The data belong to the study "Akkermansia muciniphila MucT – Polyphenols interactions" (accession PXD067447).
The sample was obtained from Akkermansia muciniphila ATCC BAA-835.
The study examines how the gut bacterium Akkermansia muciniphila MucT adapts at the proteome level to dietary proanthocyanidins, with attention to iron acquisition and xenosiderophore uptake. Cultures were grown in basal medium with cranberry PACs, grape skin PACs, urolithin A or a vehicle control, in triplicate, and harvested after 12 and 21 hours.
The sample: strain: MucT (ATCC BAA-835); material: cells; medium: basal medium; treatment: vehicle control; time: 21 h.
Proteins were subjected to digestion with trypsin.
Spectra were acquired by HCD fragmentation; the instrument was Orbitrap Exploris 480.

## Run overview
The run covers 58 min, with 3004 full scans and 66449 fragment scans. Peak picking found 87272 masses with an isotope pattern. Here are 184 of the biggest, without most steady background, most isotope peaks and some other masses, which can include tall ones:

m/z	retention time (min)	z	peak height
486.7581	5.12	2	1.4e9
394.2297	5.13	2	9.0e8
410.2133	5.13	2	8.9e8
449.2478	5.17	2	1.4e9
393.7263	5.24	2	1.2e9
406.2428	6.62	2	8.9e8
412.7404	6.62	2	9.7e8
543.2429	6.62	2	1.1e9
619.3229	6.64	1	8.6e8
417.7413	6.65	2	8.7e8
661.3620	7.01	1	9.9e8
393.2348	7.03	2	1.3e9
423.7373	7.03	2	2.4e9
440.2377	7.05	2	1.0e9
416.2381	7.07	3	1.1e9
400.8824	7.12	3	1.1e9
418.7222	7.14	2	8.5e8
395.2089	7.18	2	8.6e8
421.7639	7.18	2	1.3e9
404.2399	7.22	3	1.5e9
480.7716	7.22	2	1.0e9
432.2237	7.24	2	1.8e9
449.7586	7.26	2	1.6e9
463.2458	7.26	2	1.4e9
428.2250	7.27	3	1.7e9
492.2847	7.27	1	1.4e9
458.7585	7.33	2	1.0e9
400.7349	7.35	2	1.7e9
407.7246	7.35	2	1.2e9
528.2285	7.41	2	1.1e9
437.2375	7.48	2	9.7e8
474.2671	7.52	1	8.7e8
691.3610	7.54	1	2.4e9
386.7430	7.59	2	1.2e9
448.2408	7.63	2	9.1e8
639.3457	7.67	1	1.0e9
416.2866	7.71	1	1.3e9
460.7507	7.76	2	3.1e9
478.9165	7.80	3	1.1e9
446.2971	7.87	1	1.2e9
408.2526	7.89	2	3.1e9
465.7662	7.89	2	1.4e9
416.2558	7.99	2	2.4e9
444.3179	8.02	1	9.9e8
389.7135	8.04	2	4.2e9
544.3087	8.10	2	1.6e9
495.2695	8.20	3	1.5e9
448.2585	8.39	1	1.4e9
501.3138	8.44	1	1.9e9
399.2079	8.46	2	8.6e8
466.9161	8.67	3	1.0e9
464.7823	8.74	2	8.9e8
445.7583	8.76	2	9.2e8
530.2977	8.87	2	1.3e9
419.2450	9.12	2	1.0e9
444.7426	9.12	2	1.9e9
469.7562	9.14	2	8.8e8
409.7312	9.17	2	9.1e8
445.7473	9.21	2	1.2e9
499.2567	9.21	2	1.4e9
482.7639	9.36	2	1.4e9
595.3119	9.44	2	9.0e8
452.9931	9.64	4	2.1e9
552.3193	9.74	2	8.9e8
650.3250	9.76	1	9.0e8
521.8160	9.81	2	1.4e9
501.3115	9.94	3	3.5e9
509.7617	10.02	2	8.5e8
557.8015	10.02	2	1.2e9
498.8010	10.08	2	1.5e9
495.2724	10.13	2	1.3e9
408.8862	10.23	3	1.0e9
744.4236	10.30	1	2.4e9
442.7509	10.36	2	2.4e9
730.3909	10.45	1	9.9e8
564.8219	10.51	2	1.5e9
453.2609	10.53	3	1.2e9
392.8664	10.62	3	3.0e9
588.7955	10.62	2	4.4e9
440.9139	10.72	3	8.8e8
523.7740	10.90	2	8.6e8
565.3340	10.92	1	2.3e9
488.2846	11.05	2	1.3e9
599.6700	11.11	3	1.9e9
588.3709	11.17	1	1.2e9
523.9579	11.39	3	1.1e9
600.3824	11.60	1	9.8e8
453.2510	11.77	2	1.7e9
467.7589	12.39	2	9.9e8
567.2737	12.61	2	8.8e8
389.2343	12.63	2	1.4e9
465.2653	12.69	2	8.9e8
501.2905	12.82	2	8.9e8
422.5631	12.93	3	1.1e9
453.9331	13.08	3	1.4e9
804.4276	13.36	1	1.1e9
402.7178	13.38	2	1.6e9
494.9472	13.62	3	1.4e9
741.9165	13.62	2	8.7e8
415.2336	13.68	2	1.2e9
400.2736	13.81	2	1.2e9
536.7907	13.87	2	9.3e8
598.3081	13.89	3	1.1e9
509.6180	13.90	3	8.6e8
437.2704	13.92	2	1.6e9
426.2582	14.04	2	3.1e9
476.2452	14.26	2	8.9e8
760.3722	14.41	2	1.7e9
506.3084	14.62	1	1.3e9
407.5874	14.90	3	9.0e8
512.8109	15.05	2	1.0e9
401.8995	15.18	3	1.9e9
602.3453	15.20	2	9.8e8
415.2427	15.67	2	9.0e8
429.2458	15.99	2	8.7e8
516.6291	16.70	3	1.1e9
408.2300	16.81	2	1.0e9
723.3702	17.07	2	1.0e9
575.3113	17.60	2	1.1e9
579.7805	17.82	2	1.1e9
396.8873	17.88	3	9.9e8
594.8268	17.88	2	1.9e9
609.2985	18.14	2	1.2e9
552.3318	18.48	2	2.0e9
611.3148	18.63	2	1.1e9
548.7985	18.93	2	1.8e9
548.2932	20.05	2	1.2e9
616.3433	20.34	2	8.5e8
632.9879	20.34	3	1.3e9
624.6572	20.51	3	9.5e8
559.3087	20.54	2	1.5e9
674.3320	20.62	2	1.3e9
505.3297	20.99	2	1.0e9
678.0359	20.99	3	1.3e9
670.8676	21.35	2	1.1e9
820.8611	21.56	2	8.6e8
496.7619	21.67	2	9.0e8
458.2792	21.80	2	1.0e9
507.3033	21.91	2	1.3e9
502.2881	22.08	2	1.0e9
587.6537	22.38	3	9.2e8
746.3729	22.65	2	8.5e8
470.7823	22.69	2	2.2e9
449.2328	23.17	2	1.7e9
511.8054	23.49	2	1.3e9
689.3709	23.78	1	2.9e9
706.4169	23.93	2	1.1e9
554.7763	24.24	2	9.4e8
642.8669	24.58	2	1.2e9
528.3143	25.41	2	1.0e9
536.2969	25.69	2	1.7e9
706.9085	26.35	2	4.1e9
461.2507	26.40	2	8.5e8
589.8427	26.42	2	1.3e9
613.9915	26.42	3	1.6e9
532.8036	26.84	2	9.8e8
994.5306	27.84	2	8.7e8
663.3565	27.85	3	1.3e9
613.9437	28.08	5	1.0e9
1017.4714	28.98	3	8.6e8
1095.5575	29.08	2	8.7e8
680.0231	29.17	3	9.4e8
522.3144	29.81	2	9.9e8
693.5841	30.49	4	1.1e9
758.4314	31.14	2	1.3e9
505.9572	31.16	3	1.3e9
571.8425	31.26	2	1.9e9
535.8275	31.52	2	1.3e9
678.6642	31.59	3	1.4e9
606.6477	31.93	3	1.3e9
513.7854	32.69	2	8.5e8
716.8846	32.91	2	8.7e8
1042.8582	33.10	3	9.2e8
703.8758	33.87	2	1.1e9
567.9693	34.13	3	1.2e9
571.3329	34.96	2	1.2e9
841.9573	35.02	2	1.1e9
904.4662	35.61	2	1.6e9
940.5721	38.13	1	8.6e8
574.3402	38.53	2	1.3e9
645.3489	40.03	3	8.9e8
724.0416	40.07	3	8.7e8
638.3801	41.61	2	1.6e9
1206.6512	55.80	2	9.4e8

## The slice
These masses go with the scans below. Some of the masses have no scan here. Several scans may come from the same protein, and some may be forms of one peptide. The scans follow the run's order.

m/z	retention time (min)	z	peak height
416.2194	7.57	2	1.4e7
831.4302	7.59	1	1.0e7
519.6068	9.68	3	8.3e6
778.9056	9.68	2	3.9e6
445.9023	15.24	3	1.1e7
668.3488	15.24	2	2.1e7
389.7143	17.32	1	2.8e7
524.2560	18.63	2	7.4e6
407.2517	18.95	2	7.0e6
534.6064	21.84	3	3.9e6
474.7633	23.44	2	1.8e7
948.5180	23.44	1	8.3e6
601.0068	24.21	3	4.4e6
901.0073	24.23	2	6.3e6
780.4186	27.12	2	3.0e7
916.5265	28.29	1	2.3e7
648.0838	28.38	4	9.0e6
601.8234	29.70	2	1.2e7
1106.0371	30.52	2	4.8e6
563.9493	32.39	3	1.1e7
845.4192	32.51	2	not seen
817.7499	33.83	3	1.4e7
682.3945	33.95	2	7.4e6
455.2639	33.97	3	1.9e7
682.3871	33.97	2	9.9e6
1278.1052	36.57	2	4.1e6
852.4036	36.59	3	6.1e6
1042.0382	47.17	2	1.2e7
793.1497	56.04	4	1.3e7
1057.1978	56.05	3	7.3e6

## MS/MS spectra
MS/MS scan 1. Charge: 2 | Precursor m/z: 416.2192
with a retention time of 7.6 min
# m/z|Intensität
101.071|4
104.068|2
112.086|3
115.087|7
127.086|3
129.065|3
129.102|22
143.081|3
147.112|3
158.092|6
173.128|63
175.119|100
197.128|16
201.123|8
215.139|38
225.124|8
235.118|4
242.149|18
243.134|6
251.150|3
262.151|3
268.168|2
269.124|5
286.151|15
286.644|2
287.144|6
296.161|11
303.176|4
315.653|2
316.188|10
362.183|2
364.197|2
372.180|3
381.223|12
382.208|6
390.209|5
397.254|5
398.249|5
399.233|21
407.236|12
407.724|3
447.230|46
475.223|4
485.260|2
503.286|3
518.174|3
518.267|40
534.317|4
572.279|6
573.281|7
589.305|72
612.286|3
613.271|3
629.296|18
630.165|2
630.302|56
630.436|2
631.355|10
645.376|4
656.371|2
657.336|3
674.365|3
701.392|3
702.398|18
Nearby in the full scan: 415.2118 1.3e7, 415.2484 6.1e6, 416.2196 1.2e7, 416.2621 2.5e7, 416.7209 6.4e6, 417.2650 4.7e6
Explained peaks:
175.119 y1
262.151 y2
390.209 y3
447.230 y4
518.267 y5
589.305 y6
243.134 b2
158.092 y1-NH3
572.279 y6-NH3
286.151 y6-H2O 2+
286.644 y6-NH3 2+
225.124 b2-H2O
296.161 b3-H2O
215.139 a2
115.087 AA-CO internal
129.065 AG internal
143.081 AA internal
101.071 Imm-Q
112.086 Imm-R-NH3
Call: EIAAGQSR [near certain]
Source protein: Type I restriction enzyme endonuclease subunit (Amuc_1913, B2UNL0)

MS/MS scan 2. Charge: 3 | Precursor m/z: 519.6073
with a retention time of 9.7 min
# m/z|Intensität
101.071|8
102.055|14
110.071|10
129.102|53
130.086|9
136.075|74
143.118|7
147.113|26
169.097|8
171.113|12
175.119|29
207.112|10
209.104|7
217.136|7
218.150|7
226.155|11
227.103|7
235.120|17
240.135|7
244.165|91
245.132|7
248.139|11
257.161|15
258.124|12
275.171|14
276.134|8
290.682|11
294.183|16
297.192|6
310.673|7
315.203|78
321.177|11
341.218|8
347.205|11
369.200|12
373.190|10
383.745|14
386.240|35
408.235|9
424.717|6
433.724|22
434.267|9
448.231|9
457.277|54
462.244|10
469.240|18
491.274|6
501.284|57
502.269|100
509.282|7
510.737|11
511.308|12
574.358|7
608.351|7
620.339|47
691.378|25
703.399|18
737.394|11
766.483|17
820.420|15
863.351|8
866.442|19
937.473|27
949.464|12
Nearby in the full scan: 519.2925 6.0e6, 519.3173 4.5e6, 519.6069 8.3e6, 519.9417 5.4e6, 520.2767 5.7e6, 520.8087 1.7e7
Explained peaks:
147.113 y1
218.150 y2
315.203 y3
386.240 y4
457.277 y5
620.339 y6
310.673 y6 2+
691.378 y7
820.420 y8
949.464 y9
408.235 b4
509.282 b5
608.351 b6
737.394 b7
369.200 b7 2+
866.442 b8
433.724 b8 2+
937.473 b9
469.240 b9 2+
129.102 y1-H2O
130.086 y1-NH3
297.192 y3-H2O
491.274 b5-H2O
424.717 b8-H2O 2+
169.097 AP internal
209.104 AH internal
240.135 AAP internal
102.055 Imm-E
110.071 Imm-H
136.075 Imm-Y
Call: AKAHTVEEAYAAPAK [near certain]
Source protein: Type I restriction enzyme endonuclease subunit (Amuc_1913, B2UNL0)

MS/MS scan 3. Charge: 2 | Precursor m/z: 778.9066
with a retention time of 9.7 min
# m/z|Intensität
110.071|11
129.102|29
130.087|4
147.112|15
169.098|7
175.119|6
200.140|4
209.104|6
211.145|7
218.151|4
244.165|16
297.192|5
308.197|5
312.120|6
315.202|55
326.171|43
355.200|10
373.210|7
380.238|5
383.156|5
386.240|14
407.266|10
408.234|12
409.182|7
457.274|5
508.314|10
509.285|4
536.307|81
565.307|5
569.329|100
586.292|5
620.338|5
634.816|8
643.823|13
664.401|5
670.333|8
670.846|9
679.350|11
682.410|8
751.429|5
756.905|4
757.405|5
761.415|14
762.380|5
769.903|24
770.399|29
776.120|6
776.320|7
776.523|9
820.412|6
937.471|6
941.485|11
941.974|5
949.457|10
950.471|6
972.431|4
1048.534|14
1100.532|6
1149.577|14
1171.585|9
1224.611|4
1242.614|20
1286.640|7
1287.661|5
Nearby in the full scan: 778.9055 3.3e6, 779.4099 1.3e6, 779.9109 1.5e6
Same neutral mass as scan 2, at another charge and at about the same time. Shared peaks include scan 2's y1, y2, y3, y4, y5, y6, y8 and y9.
Explained peaks:
147.112 y1
218.151 y2
315.202 y3
386.240 y4
457.274 y5
620.338 y6
820.412 y8
949.457 y9
1048.534 y10
1149.577 y11
1286.640 y12
643.823 y12 2+
679.350 y13 2+
200.140 b2
408.234 b4
509.285 b5
937.471 b9
1100.532 b10
1171.585 b11
586.292 b11 2+
1242.614 b12
670.333 b13 2+
129.102 y1-H2O
130.087 y1-NH3
297.192 y3-H2O
634.816 y12-H2O 2+
1224.611 b12-H2O
380.238 a4
769.903 prec-H2O 2+
770.399 prec-NH3 2+
169.098 AP internal
209.104 AH internal
110.071 Imm-H
Call: AKAHTVEEAYAAPAK [near certain]
Source protein: Type I restriction enzyme endonuclease subunit (Amuc_1913, B2UNL0)

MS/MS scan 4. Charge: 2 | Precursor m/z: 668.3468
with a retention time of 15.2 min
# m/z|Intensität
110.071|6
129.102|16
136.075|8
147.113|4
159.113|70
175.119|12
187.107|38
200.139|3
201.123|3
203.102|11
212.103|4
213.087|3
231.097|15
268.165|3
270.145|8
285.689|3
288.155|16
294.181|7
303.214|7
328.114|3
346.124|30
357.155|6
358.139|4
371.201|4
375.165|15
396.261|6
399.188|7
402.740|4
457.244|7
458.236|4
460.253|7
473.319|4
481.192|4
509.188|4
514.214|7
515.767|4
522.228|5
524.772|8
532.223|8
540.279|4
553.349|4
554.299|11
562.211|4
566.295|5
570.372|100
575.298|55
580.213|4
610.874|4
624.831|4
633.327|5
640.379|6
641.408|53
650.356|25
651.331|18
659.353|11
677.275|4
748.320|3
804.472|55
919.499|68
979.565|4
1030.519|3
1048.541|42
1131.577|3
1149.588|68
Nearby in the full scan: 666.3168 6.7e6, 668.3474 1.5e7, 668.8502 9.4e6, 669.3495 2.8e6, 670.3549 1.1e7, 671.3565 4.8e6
Explained peaks:
175.119 y1
303.214 y2
473.319 y4
570.372 y5
641.408 y6
804.472 y7
402.740 y7 2+
919.499 y8
460.253 y8 2+
1048.541 y9
524.772 y9 2+
1149.588 y10
575.298 y10 2+
624.831 y11 2+
187.107 b2
288.155 b3
532.223 b5
553.349 y5-NH3
515.767 y9-H2O 2+
1131.577 y10-H2O
566.295 y10-H2O 2+
270.145 b3-H2O
399.188 b4-H2O
514.214 b5-H2O
677.275 b6-H2O
748.320 b7-H2O
159.113 a2
201.123 VT internal
203.102 TE-CO internal
213.087 TE-H2O internal
231.097 TE internal
268.165 PGI internal
328.114 TED-H2O internal
346.124 TED internal
396.261 PGIK internal
509.188 TEDY internal
136.075 Imm-Y
Call: SVTEDYAPGIKR [near certain]
Source protein: D-ribose pyranase (Amuc_2159, B2UPT8)

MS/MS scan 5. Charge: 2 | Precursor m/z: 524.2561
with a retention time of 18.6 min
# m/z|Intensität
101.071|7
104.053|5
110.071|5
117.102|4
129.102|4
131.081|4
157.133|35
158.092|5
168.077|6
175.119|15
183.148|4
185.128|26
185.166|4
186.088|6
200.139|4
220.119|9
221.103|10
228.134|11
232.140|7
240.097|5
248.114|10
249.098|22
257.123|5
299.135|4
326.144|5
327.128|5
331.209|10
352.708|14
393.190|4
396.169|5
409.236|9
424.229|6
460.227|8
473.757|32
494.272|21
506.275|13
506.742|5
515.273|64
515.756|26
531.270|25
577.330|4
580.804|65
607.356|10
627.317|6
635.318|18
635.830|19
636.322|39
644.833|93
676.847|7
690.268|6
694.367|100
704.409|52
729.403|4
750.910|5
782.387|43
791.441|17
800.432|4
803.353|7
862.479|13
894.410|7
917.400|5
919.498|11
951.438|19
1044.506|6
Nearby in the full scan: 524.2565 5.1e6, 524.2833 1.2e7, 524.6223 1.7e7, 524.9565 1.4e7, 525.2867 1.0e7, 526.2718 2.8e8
Explained peaks:
175.119 y1
393.190 y3
506.275 y4
635.318 y5
782.387 y6
460.227 y7 2+
158.092 y1-NH3
248.114 b2-H2O
249.098 b2-NH3
396.169 b3-NH3
101.071 a1
104.053 Imm-M
110.071 Imm-H
Call: QHFELMSR [near certain]
Source protein: D-ribose pyranase (Amuc_2159, B2UPT8)
Further peaks fit a co-eluting peptide: QGASPLYVGR (2+, m/z 524.28): b2 186.088, y2 232.140, b3 257.123, y3 331.209, y4 494.272, y5 607.356, y6 704.409, y7 791.441, y8 862.479, y9 919.498

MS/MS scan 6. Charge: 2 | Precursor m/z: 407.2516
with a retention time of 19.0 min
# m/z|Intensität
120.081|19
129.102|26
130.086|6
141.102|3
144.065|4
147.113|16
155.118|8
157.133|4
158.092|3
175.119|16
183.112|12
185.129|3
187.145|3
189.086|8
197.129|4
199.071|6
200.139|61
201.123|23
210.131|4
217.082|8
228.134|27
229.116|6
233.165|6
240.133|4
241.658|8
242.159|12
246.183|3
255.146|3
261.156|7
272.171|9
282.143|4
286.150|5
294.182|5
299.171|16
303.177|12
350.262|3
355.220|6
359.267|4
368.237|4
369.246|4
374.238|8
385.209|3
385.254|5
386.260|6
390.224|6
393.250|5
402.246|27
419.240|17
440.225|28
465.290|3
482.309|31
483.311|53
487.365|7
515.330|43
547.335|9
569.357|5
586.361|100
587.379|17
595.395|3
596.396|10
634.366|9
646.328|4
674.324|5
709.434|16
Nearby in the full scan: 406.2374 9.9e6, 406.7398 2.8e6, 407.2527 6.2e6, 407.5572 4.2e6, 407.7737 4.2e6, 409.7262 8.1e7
Explained peaks:
175.119 y1
303.177 y3
402.246 y4
515.330 y5
586.361 y6
228.134 b2
299.171 b3
158.092 y1-NH3
286.150 y3-NH3
282.143 b3-NH3
200.139 a2
Call: NLAIVGAR [near certain]
Source protein: D-ribose pyranase (Amuc_2159, B2UPT8)
Further peaks fit a co-eluting peptide: RAPDFSKFPR (3+, m/z 407.56): y2 272.171, y3 419.240, b4 440.225, y4 547.335, y5 634.366, b6 674.324

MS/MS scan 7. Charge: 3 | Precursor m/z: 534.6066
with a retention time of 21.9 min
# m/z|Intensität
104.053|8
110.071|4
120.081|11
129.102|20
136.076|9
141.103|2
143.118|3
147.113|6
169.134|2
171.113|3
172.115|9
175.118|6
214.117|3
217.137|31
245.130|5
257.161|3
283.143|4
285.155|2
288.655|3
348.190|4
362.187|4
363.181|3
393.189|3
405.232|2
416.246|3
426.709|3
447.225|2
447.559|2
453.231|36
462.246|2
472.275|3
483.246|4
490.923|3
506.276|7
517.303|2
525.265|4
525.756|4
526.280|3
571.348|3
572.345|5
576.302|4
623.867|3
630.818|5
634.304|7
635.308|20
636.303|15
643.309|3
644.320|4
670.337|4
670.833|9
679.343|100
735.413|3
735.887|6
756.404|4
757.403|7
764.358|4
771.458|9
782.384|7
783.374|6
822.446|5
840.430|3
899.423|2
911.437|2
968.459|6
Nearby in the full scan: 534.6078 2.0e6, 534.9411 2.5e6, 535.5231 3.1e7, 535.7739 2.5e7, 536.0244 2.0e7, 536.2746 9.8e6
Compared with scan 5, the neutral mass is about 554.30 Da heavier. Recurring here: that scan's y1, y3, y4, y5 and y6.
Explained peaks:
175.118 y1
393.189 y3
506.276 y4
635.308 y5
782.384 y6
630.818 y10 2+
679.343 y11 2+
453.231 y11 3+
735.887 y12 2+
490.923 y12 3+
245.130 b2
670.833 b11 2+
670.337 y11-H2O 2+
217.137 a2
576.302 PGRQH internal
104.053 Imm-M
110.071 Imm-H
120.081 Imm-F
Call: MLPGRQHFELMSR [near certain]
Source protein: D-ribose pyranase (Amuc_2159, B2UPT8)

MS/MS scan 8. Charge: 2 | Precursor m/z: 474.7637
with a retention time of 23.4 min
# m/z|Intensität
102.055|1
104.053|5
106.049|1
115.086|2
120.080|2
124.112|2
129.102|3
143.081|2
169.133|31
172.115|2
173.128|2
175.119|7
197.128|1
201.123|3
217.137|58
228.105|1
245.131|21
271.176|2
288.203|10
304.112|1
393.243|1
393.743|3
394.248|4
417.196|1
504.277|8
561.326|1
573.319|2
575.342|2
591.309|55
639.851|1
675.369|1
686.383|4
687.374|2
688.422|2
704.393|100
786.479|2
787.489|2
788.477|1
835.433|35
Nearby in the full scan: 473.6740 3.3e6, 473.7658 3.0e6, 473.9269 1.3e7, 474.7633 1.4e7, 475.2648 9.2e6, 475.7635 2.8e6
Explained peaks:
175.119 y1
288.203 y2
504.277 y4
591.309 y5
704.393 y6
835.433 y7
245.131 b2
271.176 y2-NH3
686.383 y6-H2O
217.137 a2
173.128 IS-CO internal
201.123 IS internal
304.112 SSE internal
417.196 ISSE internal
102.055 Imm-E
104.053 Imm-M
Call: IMISSELR [near certain]
Source protein: D-ribose pyranase (Amuc_2159, B2UPT8)

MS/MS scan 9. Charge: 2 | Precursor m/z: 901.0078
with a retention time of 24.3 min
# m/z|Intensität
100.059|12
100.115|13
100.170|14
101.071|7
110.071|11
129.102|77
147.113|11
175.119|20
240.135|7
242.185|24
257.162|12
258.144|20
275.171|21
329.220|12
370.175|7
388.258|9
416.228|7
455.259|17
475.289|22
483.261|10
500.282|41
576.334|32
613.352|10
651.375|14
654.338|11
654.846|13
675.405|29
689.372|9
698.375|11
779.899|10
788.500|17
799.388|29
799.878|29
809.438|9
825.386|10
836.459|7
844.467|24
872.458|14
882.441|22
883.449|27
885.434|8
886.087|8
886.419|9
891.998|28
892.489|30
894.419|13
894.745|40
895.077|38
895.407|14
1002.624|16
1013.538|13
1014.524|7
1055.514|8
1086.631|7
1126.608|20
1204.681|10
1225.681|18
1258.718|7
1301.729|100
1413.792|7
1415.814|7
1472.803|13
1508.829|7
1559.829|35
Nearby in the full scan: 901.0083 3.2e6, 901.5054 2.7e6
Explained peaks:
147.113 y1
275.171 y2
388.258 y3
475.289 y4
576.334 y5
675.405 y6
788.500 y7
1002.624 y9
1204.681 y11
1301.729 y12
651.375 y12 2+
1472.803 y14
1559.829 y15
844.467 y16 2+
242.185 b2
329.220 b3
500.282 b5
799.388 b8
1013.538 b10
1126.608 b11
1225.681 b12
613.352 b12 2+
129.102 y1-H2O
257.162 y2-H2O
258.144 y2-NH3
483.261 b5-NH3
882.441 b9-H2O
698.375 b14-H2O 2+
1508.829 b15-H2O
891.998 prec-H2O 2+
892.489 prec-NH3 2+
101.071 Imm-Q
Call: LKSGNPSDTLIVTSIQK [near certain]
Source protein: Type I restriction enzyme endonuclease subunit (Amuc_1913, B2UNL0)

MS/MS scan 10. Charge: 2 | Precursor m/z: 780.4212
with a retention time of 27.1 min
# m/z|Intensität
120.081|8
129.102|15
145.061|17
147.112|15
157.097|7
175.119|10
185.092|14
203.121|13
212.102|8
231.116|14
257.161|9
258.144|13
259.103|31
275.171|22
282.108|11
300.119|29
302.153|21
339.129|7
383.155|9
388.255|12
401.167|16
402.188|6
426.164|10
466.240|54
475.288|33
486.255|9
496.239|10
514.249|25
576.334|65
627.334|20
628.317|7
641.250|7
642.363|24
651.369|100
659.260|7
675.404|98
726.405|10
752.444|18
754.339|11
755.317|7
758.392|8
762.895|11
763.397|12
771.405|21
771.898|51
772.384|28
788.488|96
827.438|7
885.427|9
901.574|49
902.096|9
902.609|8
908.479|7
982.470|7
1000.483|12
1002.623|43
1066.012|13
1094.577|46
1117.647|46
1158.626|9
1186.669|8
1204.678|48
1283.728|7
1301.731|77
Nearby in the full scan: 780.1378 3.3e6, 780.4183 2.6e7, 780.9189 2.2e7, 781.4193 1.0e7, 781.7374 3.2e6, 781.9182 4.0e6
Compared with scan 9, this peptide measures about 241.17 Da lighter. The peaks in common include scan 9's y4, y5, y6, y7, y9, y11, y12 and y12 2+. Shifted by that mass: scan 9's b5 to 259.103 (b3 here), b11 to 885.427 (b9 here).
Explained peaks:
147.112 y1
275.171 y2
388.255 y3
475.288 y4
576.334 y5
675.404 y6
788.488 y7
901.574 y8
1002.623 y9
1117.647 y10
1204.678 y11
1301.731 y12
651.369 y12 2+
145.061 b2
259.103 b3
659.260 b7
885.427 b9
129.102 y1-H2O
257.161 y2-H2O
258.144 y2-NH3
1186.669 y11-H2O
1283.728 y12-H2O
642.363 y12-H2O 2+
339.129 b4-NH3
426.164 b5-NH3
641.250 b7-H2O
754.339 b8-H2O
755.317 b8-NH3
771.405 prec-H2O 2+
771.898 prec-NH3 2+
157.097 PS-CO internal
185.092 PS internal
212.102 NP internal
282.108 PSD-H2O internal
300.119 PSD internal
401.167 PSDT internal
514.249 PSDTL internal
627.334 PSDTLI internal
Call: SGNPSDTLIVTSIQK [near certain]
Source protein: Type I restriction enzyme endonuclease subunit (Amuc_1913, B2UNL0)

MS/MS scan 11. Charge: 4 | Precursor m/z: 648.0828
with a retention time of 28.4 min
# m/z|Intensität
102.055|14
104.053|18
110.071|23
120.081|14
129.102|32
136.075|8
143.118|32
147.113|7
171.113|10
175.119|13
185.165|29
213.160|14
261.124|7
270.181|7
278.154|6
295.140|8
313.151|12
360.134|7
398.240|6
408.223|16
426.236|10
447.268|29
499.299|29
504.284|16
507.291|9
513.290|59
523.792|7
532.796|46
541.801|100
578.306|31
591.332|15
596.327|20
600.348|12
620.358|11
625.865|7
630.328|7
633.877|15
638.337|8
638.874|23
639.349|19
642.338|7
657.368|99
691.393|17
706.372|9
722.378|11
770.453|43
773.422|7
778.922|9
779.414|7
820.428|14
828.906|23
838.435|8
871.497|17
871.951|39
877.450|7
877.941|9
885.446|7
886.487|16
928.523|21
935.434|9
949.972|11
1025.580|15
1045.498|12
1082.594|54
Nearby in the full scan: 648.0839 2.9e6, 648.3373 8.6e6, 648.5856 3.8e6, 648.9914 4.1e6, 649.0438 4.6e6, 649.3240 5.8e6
Explained peaks:
175.119 y1
447.268 y4
578.306 y5
691.393 y6
820.428 y7
773.422 y15 2+
706.372 y20 3+
360.134 b3
828.906 b16 2+
885.446 b17 2+
949.972 b18 2+
102.055 Imm-E
104.053 Imm-M
Call: MNNIKNEAEGGLKAADIELMSGKR [very likely]
Source protein: Type I restriction enzyme endonuclease subunit (Amuc_1913, B2UNL0)

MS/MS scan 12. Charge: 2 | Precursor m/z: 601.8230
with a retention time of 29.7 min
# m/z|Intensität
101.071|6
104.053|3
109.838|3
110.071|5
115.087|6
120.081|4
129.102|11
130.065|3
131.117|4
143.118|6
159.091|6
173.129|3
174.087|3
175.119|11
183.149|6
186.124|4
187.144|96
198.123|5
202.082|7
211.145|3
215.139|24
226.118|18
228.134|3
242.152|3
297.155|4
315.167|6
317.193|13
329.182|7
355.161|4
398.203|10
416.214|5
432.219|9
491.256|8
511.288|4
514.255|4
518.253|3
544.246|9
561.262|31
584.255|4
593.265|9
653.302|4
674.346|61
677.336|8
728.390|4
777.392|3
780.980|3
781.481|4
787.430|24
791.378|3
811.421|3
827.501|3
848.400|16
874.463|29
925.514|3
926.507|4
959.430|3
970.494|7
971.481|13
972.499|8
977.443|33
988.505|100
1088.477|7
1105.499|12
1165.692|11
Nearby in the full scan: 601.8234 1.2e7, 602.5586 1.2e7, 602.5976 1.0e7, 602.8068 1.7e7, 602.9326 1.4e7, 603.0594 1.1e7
Explained peaks:
175.119 y1
317.193 y3
432.219 y4
561.262 y5
674.346 y6
787.430 y7
874.463 y8
988.505 y9
215.139 b2
329.182 b3
416.214 b4
970.494 y9-H2O
971.481 y9-NH3
398.203 b4-H2O
511.288 b5-H2O
187.144 a2
174.087 NS-CO internal
202.082 NS internal
228.134 IN internal
297.155 INS-H2O internal
315.167 INS internal
Call: TINSLIEDAAR [near certain]
Source protein: D-ribose pyranase (Amuc_2159, B2UPT8)

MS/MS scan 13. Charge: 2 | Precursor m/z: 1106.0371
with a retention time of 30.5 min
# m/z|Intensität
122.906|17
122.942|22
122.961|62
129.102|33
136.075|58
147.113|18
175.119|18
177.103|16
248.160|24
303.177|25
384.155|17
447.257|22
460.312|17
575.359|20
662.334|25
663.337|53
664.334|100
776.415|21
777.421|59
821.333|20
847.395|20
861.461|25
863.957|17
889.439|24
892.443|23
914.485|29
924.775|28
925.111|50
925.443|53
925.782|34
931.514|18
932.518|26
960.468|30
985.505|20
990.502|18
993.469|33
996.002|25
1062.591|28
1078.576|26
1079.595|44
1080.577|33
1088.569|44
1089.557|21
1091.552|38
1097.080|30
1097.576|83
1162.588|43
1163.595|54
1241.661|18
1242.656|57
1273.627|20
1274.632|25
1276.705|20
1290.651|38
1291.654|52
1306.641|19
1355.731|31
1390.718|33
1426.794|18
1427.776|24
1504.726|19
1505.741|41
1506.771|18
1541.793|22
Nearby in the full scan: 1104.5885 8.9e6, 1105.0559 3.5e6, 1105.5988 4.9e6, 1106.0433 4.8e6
Explained peaks:
147.113 y1
248.160 y2
460.312 y4
861.461 y8
990.502 y9
1091.552 y10
1162.588 y11
1290.651 y12
1504.726 y14
821.333 b8
129.102 y1-H2O
1273.627 y12-NH3
177.103 a2
1163.595 y11 iso1
1274.632 y12-NH3 iso1
1291.654 y12 iso1
1505.741 y14 iso1
Call: GFADDSLDVQATENTGELVTK at M+1 [very likely]
Source protein: Type I restriction enzyme endonuclease subunit (Amuc_1913, B2UNL0)

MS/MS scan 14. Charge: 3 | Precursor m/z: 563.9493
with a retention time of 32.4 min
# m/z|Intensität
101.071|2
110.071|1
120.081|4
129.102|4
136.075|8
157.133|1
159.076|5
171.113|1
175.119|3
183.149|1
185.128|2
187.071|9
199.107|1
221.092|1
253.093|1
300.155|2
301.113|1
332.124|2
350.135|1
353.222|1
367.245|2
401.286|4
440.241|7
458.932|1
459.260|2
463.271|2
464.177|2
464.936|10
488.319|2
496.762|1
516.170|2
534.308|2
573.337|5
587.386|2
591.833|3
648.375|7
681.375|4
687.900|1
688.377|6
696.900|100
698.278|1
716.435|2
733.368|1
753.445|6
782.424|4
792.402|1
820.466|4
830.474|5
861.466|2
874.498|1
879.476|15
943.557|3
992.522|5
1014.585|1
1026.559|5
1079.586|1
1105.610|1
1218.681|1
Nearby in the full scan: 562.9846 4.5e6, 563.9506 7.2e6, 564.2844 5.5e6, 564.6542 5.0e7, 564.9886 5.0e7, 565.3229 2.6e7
Explained peaks:
463.271 y4
534.308 y5
681.375 y6
782.424 y7
879.476 y8
440.241 y8 2+
1079.586 y10
221.092 b2
464.177 b4
698.278 b6
129.102 y1-H2O
861.466 y8-H2O
332.124 b3-NH3
101.071 Imm-Q
120.081 Imm-F
136.075 Imm-Y
Call: YGQDFSIPTFAGMKK [near certain]
Source protein: Type I restriction enzyme endonuclease subunit (Amuc_1913, B2UNL0)
Further peaks fit a co-eluting peptide: LALNEVSLIR (2+, m/z 564.34): y1 175.119, b2 185.128, y3 401.286, y4 488.319, y5 587.386, y6 716.435, y7 830.474, y8 943.557

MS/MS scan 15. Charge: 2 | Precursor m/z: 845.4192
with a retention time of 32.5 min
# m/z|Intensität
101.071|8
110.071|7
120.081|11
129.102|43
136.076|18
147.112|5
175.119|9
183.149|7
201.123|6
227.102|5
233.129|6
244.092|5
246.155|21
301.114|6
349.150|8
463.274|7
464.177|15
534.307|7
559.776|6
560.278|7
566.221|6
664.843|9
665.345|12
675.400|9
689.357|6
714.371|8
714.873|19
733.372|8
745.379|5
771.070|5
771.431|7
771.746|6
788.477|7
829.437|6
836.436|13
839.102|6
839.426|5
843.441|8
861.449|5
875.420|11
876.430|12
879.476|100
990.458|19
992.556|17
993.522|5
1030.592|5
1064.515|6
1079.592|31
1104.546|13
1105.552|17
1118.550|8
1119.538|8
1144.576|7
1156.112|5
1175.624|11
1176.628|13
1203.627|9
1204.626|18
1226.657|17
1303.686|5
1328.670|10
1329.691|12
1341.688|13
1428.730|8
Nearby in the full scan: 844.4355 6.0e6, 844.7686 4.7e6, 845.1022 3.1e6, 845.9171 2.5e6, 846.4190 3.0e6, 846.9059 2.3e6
The same neutral mass as scan 14, at another charge and at about the same time. The peaks in common include that scan's b4, y4, y5, y8 and y10.
Explained peaks:
147.112 y1
463.274 y4
534.307 y5
879.476 y8
992.556 y9
1079.592 y10
1226.657 y11
1341.688 y12
349.150 b3
464.177 b4
129.102 y1-H2O
301.114 GQD internal
101.071 Imm-Q
120.081 Imm-F
136.076 Imm-Y
Call: YGQDFSIPTFAGMKK [near certain]
Source protein: Type I restriction enzyme endonuclease subunit (Amuc_1913, B2UNL0)
Further peaks fit a co-eluting peptide: EVLMRVDFNVPLKDGEITNDAR (3+, m/z 844.44): y1 175.119, y2 246.155, y6 689.357, b7 843.441, y8 875.420, b9 1104.546, y10 1118.550

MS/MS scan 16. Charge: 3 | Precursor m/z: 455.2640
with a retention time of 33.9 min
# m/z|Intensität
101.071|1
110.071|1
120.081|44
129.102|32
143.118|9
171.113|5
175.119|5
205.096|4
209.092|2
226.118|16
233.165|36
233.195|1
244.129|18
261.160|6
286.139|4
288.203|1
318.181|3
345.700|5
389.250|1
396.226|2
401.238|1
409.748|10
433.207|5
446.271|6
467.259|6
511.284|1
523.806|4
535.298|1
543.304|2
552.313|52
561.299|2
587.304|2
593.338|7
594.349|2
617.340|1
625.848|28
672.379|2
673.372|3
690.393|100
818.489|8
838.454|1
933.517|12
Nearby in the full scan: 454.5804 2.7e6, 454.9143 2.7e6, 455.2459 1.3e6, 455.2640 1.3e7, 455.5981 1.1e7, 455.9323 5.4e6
Explained peaks:
175.119 y1
288.203 y2
389.250 y3
446.271 y4
593.338 y5
690.393 y6
345.700 y6 2+
818.489 y7
409.748 y7 2+
933.517 y8
467.259 y8 2+
523.806 y9 2+
552.313 y10 2+
625.848 y11 2+
261.160 b2
318.181 b3
672.379 y6-H2O
673.372 y6-NH3
401.238 y7-NH3 2+
543.304 y10-H2O 2+
617.340 y11-NH3 2+
233.165 a2
143.118 GL-CO internal
171.113 GL internal
205.096 FG internal
244.129 DK internal
286.139 GLD internal
433.207 FGLD internal
120.081 Imm-F
Call: LFGLDKPFGTIR [near certain]
Source protein: Type I restriction enzyme endonuclease subunit (Amuc_1913, B2UNL0)

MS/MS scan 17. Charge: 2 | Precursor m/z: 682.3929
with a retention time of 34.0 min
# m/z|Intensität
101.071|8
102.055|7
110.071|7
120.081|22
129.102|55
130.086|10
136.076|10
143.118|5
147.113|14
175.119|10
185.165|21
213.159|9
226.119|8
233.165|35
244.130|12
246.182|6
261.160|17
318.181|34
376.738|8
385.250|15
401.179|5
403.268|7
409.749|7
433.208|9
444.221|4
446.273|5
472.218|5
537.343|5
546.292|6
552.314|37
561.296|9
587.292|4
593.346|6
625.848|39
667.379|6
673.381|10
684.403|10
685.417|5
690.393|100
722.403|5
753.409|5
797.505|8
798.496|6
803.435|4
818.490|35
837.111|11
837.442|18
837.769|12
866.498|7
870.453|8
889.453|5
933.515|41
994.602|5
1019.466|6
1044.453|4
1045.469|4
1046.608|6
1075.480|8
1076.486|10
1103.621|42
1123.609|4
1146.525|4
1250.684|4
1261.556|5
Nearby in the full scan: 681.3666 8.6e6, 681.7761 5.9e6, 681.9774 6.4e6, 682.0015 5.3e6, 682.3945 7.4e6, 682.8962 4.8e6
The same neutral mass as scan 16, at another charge and at about the same time. Recurring here: that scan's y4, y5, y6, y7, y7 2+, y8, y10 2+ and y11 2+.
Explained peaks:
175.119 y1
446.273 y4
593.346 y5
690.393 y6
818.490 y7
409.749 y7 2+
933.515 y8
1046.608 y9
1103.621 y10
552.314 y10 2+
1250.684 y11
625.848 y11 2+
261.160 b2
318.181 b3
546.292 b5
233.165 a2
673.381 prec-H2O 2+
244.130 DK internal
433.208 FGLD internal
120.081 Imm-F
Call: LFGLDKPFGTIR [near certain]
Source protein: Type I restriction enzyme endonuclease subunit (Amuc_1913, B2UNL0)

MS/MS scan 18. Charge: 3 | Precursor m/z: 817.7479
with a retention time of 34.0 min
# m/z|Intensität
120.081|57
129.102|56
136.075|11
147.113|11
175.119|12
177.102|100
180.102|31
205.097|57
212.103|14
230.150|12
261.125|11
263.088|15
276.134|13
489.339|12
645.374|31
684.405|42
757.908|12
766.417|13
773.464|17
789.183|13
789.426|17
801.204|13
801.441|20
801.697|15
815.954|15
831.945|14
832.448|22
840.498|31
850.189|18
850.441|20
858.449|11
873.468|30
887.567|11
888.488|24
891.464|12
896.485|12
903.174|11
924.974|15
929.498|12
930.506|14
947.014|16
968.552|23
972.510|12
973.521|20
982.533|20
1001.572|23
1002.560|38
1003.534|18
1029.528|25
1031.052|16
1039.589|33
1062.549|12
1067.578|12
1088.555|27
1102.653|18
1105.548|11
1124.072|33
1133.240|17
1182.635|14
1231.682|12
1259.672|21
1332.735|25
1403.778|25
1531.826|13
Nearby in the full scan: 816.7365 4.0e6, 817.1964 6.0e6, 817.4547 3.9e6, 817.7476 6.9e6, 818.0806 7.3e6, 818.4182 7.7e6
Explained peaks:
147.113 y1
489.339 y4
887.567 y8
1102.653 y10
1231.682 y11
1332.735 y12
1403.778 y13
1531.826 y14
766.417 y14 2+
815.954 y15 2+
873.468 y16 2+
973.521 y18 2+
1031.052 y19 2+
1088.555 y20 2+
1124.072 y21 2+
205.097 b2
276.134 b3
129.102 y1-H2O
757.908 y14-NH3 2+
177.102 a2
120.081 Imm-F
Call: GFADDSLDVQATENTGELVTKLK [near certain]
Source protein: Type I restriction enzyme endonuclease subunit (Amuc_1913, B2UNL0)

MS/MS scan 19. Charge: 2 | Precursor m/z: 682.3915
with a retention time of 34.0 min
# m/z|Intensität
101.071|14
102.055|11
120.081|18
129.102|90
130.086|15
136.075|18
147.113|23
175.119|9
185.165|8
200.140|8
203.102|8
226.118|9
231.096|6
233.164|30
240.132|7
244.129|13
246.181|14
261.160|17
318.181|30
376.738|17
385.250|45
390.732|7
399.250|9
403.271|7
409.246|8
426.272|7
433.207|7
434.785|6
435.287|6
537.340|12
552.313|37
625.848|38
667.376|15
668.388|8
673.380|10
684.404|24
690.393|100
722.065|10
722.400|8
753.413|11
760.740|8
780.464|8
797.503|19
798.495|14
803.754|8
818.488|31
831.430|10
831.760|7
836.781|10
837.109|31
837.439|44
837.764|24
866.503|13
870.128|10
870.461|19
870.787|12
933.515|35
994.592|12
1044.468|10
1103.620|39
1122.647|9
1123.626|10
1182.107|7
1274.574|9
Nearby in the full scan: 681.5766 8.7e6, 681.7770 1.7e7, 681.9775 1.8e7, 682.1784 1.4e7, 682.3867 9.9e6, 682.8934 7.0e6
The same neutral mass as scan 16, at another charge and at about the same time. Recurring here: scan 16's b2, b3, y1, y6, y7, y8, y10 2+ and y11 2+.
Explained peaks:
175.119 y1
690.393 y6
818.488 y7
933.515 y8
1103.620 y10
552.313 y10 2+
625.848 y11 2+
261.160 b2
318.181 b3
233.164 a2
673.380 prec-H2O 2+
433.207 FGLD internal
120.081 Imm-F
Call: LFGLDKPFGTIR [near certain]
Source protein: Type I restriction enzyme endonuclease subunit (Amuc_1913, B2UNL0)

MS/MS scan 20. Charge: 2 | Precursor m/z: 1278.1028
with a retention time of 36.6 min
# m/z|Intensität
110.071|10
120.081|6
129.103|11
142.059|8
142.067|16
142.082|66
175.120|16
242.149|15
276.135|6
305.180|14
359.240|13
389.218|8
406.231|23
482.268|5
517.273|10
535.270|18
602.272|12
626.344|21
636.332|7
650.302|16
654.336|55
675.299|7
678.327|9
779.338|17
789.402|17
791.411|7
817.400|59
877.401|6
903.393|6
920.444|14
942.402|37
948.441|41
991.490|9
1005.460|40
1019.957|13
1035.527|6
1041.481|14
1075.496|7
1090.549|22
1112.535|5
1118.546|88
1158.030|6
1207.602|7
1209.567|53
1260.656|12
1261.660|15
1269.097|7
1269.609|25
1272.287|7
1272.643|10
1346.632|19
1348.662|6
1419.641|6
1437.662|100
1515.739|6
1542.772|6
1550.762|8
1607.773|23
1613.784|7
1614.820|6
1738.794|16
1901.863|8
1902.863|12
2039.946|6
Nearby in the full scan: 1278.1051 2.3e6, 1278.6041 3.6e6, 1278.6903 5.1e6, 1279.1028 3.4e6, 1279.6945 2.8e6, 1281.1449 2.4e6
Explained peaks:
305.180 y3
406.231 y4
535.270 y5
650.302 y6
779.338 y7
942.402 y8
1041.481 y9
1209.567 y11
1437.662 y13
1550.762 y14
1607.773 y15
1738.794 y16
1901.863 y17
1019.957 y18 2+
242.149 b3
389.218 b4
517.273 b5
654.336 b6
817.400 b7
948.441 b8
1005.460 b9
1118.546 b10
1346.632 b12
1613.784 b15
1075.496 b19 2+
129.103 y1-H2O
1419.641 y13-H2O
636.332 b6-H2O
626.344 a6
789.402 a7
920.444 a8
1090.549 a10
1269.097 prec-H2O 2+
1269.609 prec-NH3 2+
276.135 FQ internal
675.299 PAVYED internal
110.071 Imm-H
120.081 Imm-F
1902.863 y17 iso1
Call: AAVFQHYMGLPMPAVYEDETGTK [near certain]
Source protein: Type I restriction enzyme endonuclease subunit (Amuc_1913, B2UNL0)

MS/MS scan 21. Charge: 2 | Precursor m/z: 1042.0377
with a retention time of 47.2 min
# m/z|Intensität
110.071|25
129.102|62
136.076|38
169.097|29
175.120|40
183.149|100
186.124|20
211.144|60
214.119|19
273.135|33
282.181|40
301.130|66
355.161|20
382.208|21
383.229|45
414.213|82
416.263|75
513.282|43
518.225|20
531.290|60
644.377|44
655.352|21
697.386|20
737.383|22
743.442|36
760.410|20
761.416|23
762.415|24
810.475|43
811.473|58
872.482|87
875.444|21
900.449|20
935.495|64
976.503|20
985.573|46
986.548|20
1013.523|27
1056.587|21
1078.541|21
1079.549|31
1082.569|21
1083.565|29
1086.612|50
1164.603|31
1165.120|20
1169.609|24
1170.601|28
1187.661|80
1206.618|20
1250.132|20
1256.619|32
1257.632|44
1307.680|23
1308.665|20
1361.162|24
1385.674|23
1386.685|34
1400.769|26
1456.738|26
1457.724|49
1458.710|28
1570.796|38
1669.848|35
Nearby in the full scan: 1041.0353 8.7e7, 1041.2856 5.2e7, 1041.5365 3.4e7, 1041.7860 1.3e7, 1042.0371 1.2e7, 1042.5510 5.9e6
Explained peaks:
175.120 y1
935.495 y9
1082.569 y10
1169.609 y11
1256.619 y12
1385.674 y13
301.130 b2
414.213 b3
513.282 b4
273.135 a2
136.076 Imm-Y
1083.565 y10 iso1
1257.632 y12 iso1
1386.685 y13 iso1
Call: NWIVIAESSFPAYTGTGIR at M+1 [near certain]
Source protein: D-ribose pyranase (Amuc_2159, B2UPT8)

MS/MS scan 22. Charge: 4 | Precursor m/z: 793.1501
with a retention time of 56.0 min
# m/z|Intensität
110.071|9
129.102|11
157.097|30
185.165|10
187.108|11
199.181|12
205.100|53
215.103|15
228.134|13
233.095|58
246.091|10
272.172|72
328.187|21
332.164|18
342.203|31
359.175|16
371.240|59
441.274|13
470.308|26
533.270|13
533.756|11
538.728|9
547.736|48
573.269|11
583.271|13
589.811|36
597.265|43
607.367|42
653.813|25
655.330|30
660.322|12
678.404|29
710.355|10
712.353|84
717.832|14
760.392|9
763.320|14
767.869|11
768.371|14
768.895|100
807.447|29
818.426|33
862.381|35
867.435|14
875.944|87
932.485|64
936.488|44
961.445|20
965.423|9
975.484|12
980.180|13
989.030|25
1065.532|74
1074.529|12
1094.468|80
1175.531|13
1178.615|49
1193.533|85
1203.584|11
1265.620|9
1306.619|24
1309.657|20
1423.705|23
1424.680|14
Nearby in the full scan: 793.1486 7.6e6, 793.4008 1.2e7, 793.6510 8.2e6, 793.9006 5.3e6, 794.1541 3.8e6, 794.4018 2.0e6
Explained peaks:
272.172 y2
371.240 y3
470.308 y4
607.367 y5
678.404 y6
807.447 y7
936.488 y8
1065.532 y9
533.270 y9 2+
1178.615 y10
589.811 y10 2+
1309.657 y11
655.330 y11 2+
1423.705 y12
712.353 y12 2+
768.895 y13 2+
818.426 y14 2+
875.944 y15 2+
932.485 y16 2+
989.030 y17 2+
233.095 b2
332.164 b3
965.423 b9
1094.468 b10
547.736 b10 2+
1193.533 b11
597.265 b11 2+
1306.619 b12
653.813 b12 2+
710.355 b13 2+
767.869 b14 2+
867.435 y15-NH3 2+
538.728 b10-H2O 2+
1175.531 b11-H2O
205.100 a2
187.108 VS internal
215.103 DV internal
228.134 LN internal
246.091 NM internal
328.187 LDV internal
342.203 EVL internal
359.175 LNM internal
441.274 VLLD internal
110.071 Imm-H
768.371 b14 2+ iso1
Call: TMVSDKTSDEVLLDVLNMLEEEAHVVPR [near certain]
Source protein: D-ribose pyranase (Amuc_2159, B2UPT8)

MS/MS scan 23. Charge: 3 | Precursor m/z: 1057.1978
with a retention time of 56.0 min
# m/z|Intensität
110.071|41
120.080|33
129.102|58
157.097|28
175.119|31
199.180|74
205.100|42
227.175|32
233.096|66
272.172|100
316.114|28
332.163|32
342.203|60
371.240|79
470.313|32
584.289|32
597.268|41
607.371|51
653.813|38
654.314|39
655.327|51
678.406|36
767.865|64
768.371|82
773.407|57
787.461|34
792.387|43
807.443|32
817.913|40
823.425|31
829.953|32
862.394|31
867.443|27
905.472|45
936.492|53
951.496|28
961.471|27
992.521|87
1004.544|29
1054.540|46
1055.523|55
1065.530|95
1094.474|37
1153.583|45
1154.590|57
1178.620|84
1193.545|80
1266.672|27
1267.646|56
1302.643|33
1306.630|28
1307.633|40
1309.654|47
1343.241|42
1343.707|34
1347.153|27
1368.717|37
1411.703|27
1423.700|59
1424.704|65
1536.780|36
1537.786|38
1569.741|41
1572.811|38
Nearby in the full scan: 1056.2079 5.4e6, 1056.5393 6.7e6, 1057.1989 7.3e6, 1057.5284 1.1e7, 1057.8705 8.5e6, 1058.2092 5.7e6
Same neutral mass as scan 22, in a different charge state and at about the same time. Shared peaks include scan 22's y6, y7, y8, y9, y10, y11, y11 2+ and y12.
Explained peaks:
175.119 y1
272.172 y2
371.240 y3
470.313 y4
607.371 y5
678.406 y6
807.443 y7
936.492 y8
1065.530 y9
1178.620 y10
1309.654 y11
655.327 y11 2+
1423.700 y12
1536.780 y13
233.096 b2
332.163 b3
1094.474 b10
1193.545 b11
597.268 b11 2+
1306.630 b12
653.813 b12 2+
767.865 b14 2+
867.443 y15-NH3 2+
205.100 a2
199.180 LL-CO internal
227.175 LL internal
342.203 EVL internal
110.071 Imm-H
654.314 b12 2+ iso1
768.371 b14 2+ iso1
1307.633 b12 iso1
1424.704 y12 iso1
1537.786 y13 iso1
Call: TMVSDKTSDEVLLDVLNMLEEEAHVVPR [near certain]
Source protein: D-ribose pyranase (Amuc_2159, B2UPT8)

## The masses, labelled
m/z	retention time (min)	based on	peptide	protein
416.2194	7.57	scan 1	EIAAGQSR	Type I restriction enzyme endonuclease subunit (B2UNL0)
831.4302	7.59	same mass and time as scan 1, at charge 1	EIAAGQSR	Type I restriction enzyme endonuclease subunit (B2UNL0)
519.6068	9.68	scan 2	AKAHTVEEAYAAPAK	Type I restriction enzyme endonuclease subunit (B2UNL0)
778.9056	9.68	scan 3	AKAHTVEEAYAAPAK	Type I restriction enzyme endonuclease subunit (B2UNL0)
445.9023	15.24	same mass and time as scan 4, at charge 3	SVTEDYAPGIKR	D-ribose pyranase (B2UPT8)
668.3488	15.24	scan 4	SVTEDYAPGIKR	D-ribose pyranase (B2UPT8)
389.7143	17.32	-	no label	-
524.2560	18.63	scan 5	QHFELMSR	D-ribose pyranase (B2UPT8)
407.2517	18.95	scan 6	NLAIVGAR	D-ribose pyranase (B2UPT8)
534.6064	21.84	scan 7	MLPGRQHFELMSR	D-ribose pyranase (B2UPT8)
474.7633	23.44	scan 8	IMISSELR	D-ribose pyranase (B2UPT8)
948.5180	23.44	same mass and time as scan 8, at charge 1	IMISSELR	D-ribose pyranase (B2UPT8)
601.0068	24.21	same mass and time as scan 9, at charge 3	LKSGNPSDTLIVTSIQK	Type I restriction enzyme endonuclease subunit (B2UNL0)
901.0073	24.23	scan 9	LKSGNPSDTLIVTSIQK	Type I restriction enzyme endonuclease subunit (B2UNL0)
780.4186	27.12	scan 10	SGNPSDTLIVTSIQK	Type I restriction enzyme endonuclease subunit (B2UNL0)
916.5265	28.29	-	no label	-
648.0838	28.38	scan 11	MNNIKNEAEGGLKAADIELMSGKR	Type I restriction enzyme endonuclease subunit (B2UNL0)
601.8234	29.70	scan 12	TINSLIEDAAR	D-ribose pyranase (B2UPT8)
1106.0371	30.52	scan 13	GFADDSLDVQATENTGELVTK at M+1	Type I restriction enzyme endonuclease subunit (B2UNL0)
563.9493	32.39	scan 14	YGQDFSIPTFAGMKK	Type I restriction enzyme endonuclease subunit (B2UNL0)
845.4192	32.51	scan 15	YGQDFSIPTFAGMKK	Type I restriction enzyme endonuclease subunit (B2UNL0)
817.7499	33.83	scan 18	GFADDSLDVQATENTGELVTKLK	Type I restriction enzyme endonuclease subunit (B2UNL0)
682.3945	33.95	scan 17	LFGLDKPFGTIR	Type I restriction enzyme endonuclease subunit (B2UNL0)
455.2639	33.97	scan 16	LFGLDKPFGTIR	Type I restriction enzyme endonuclease subunit (B2UNL0)
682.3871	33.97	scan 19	LFGLDKPFGTIR	Type I restriction enzyme endonuclease subunit (B2UNL0)
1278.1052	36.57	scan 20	AAVFQHYMGLPMPAVYEDETGTK	Type I restriction enzyme endonuclease subunit (B2UNL0)
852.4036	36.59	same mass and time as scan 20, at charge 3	AAVFQHYMGLPMPAVYEDETGTK	Type I restriction enzyme endonuclease subunit (B2UNL0)
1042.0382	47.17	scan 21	NWIVIAESSFPAYTGTGIR at M+1	D-ribose pyranase (B2UPT8)
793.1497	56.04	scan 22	TMVSDKTSDEVLLDVLNMLEEEAHVVPR	D-ribose pyranase (B2UPT8)
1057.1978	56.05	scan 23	TMVSDKTSDEVLLDVLNMLEEEAHVVPR	D-ribose pyranase (B2UPT8)

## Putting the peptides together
- Scans 1, 2, 3, 9, 10, 11, 13, 14, 15, 16, 17, 18, 19 and 20: 10 peptides of Type I restriction enzyme endonuclease subunit (Amuc_1913, B2UNL0). These scans cover residues 114-121, 340-401, 496-533, 631-645 and 710-721 of its 1039 residues.
- Scans 4, 5, 6, 7, 8, 12, 21, 22 and 23: 8 peptides of D-ribose pyranase (Amuc_2159, B2UPT8). These scans cover residues 34-108 and 116-139 of its 266 residues.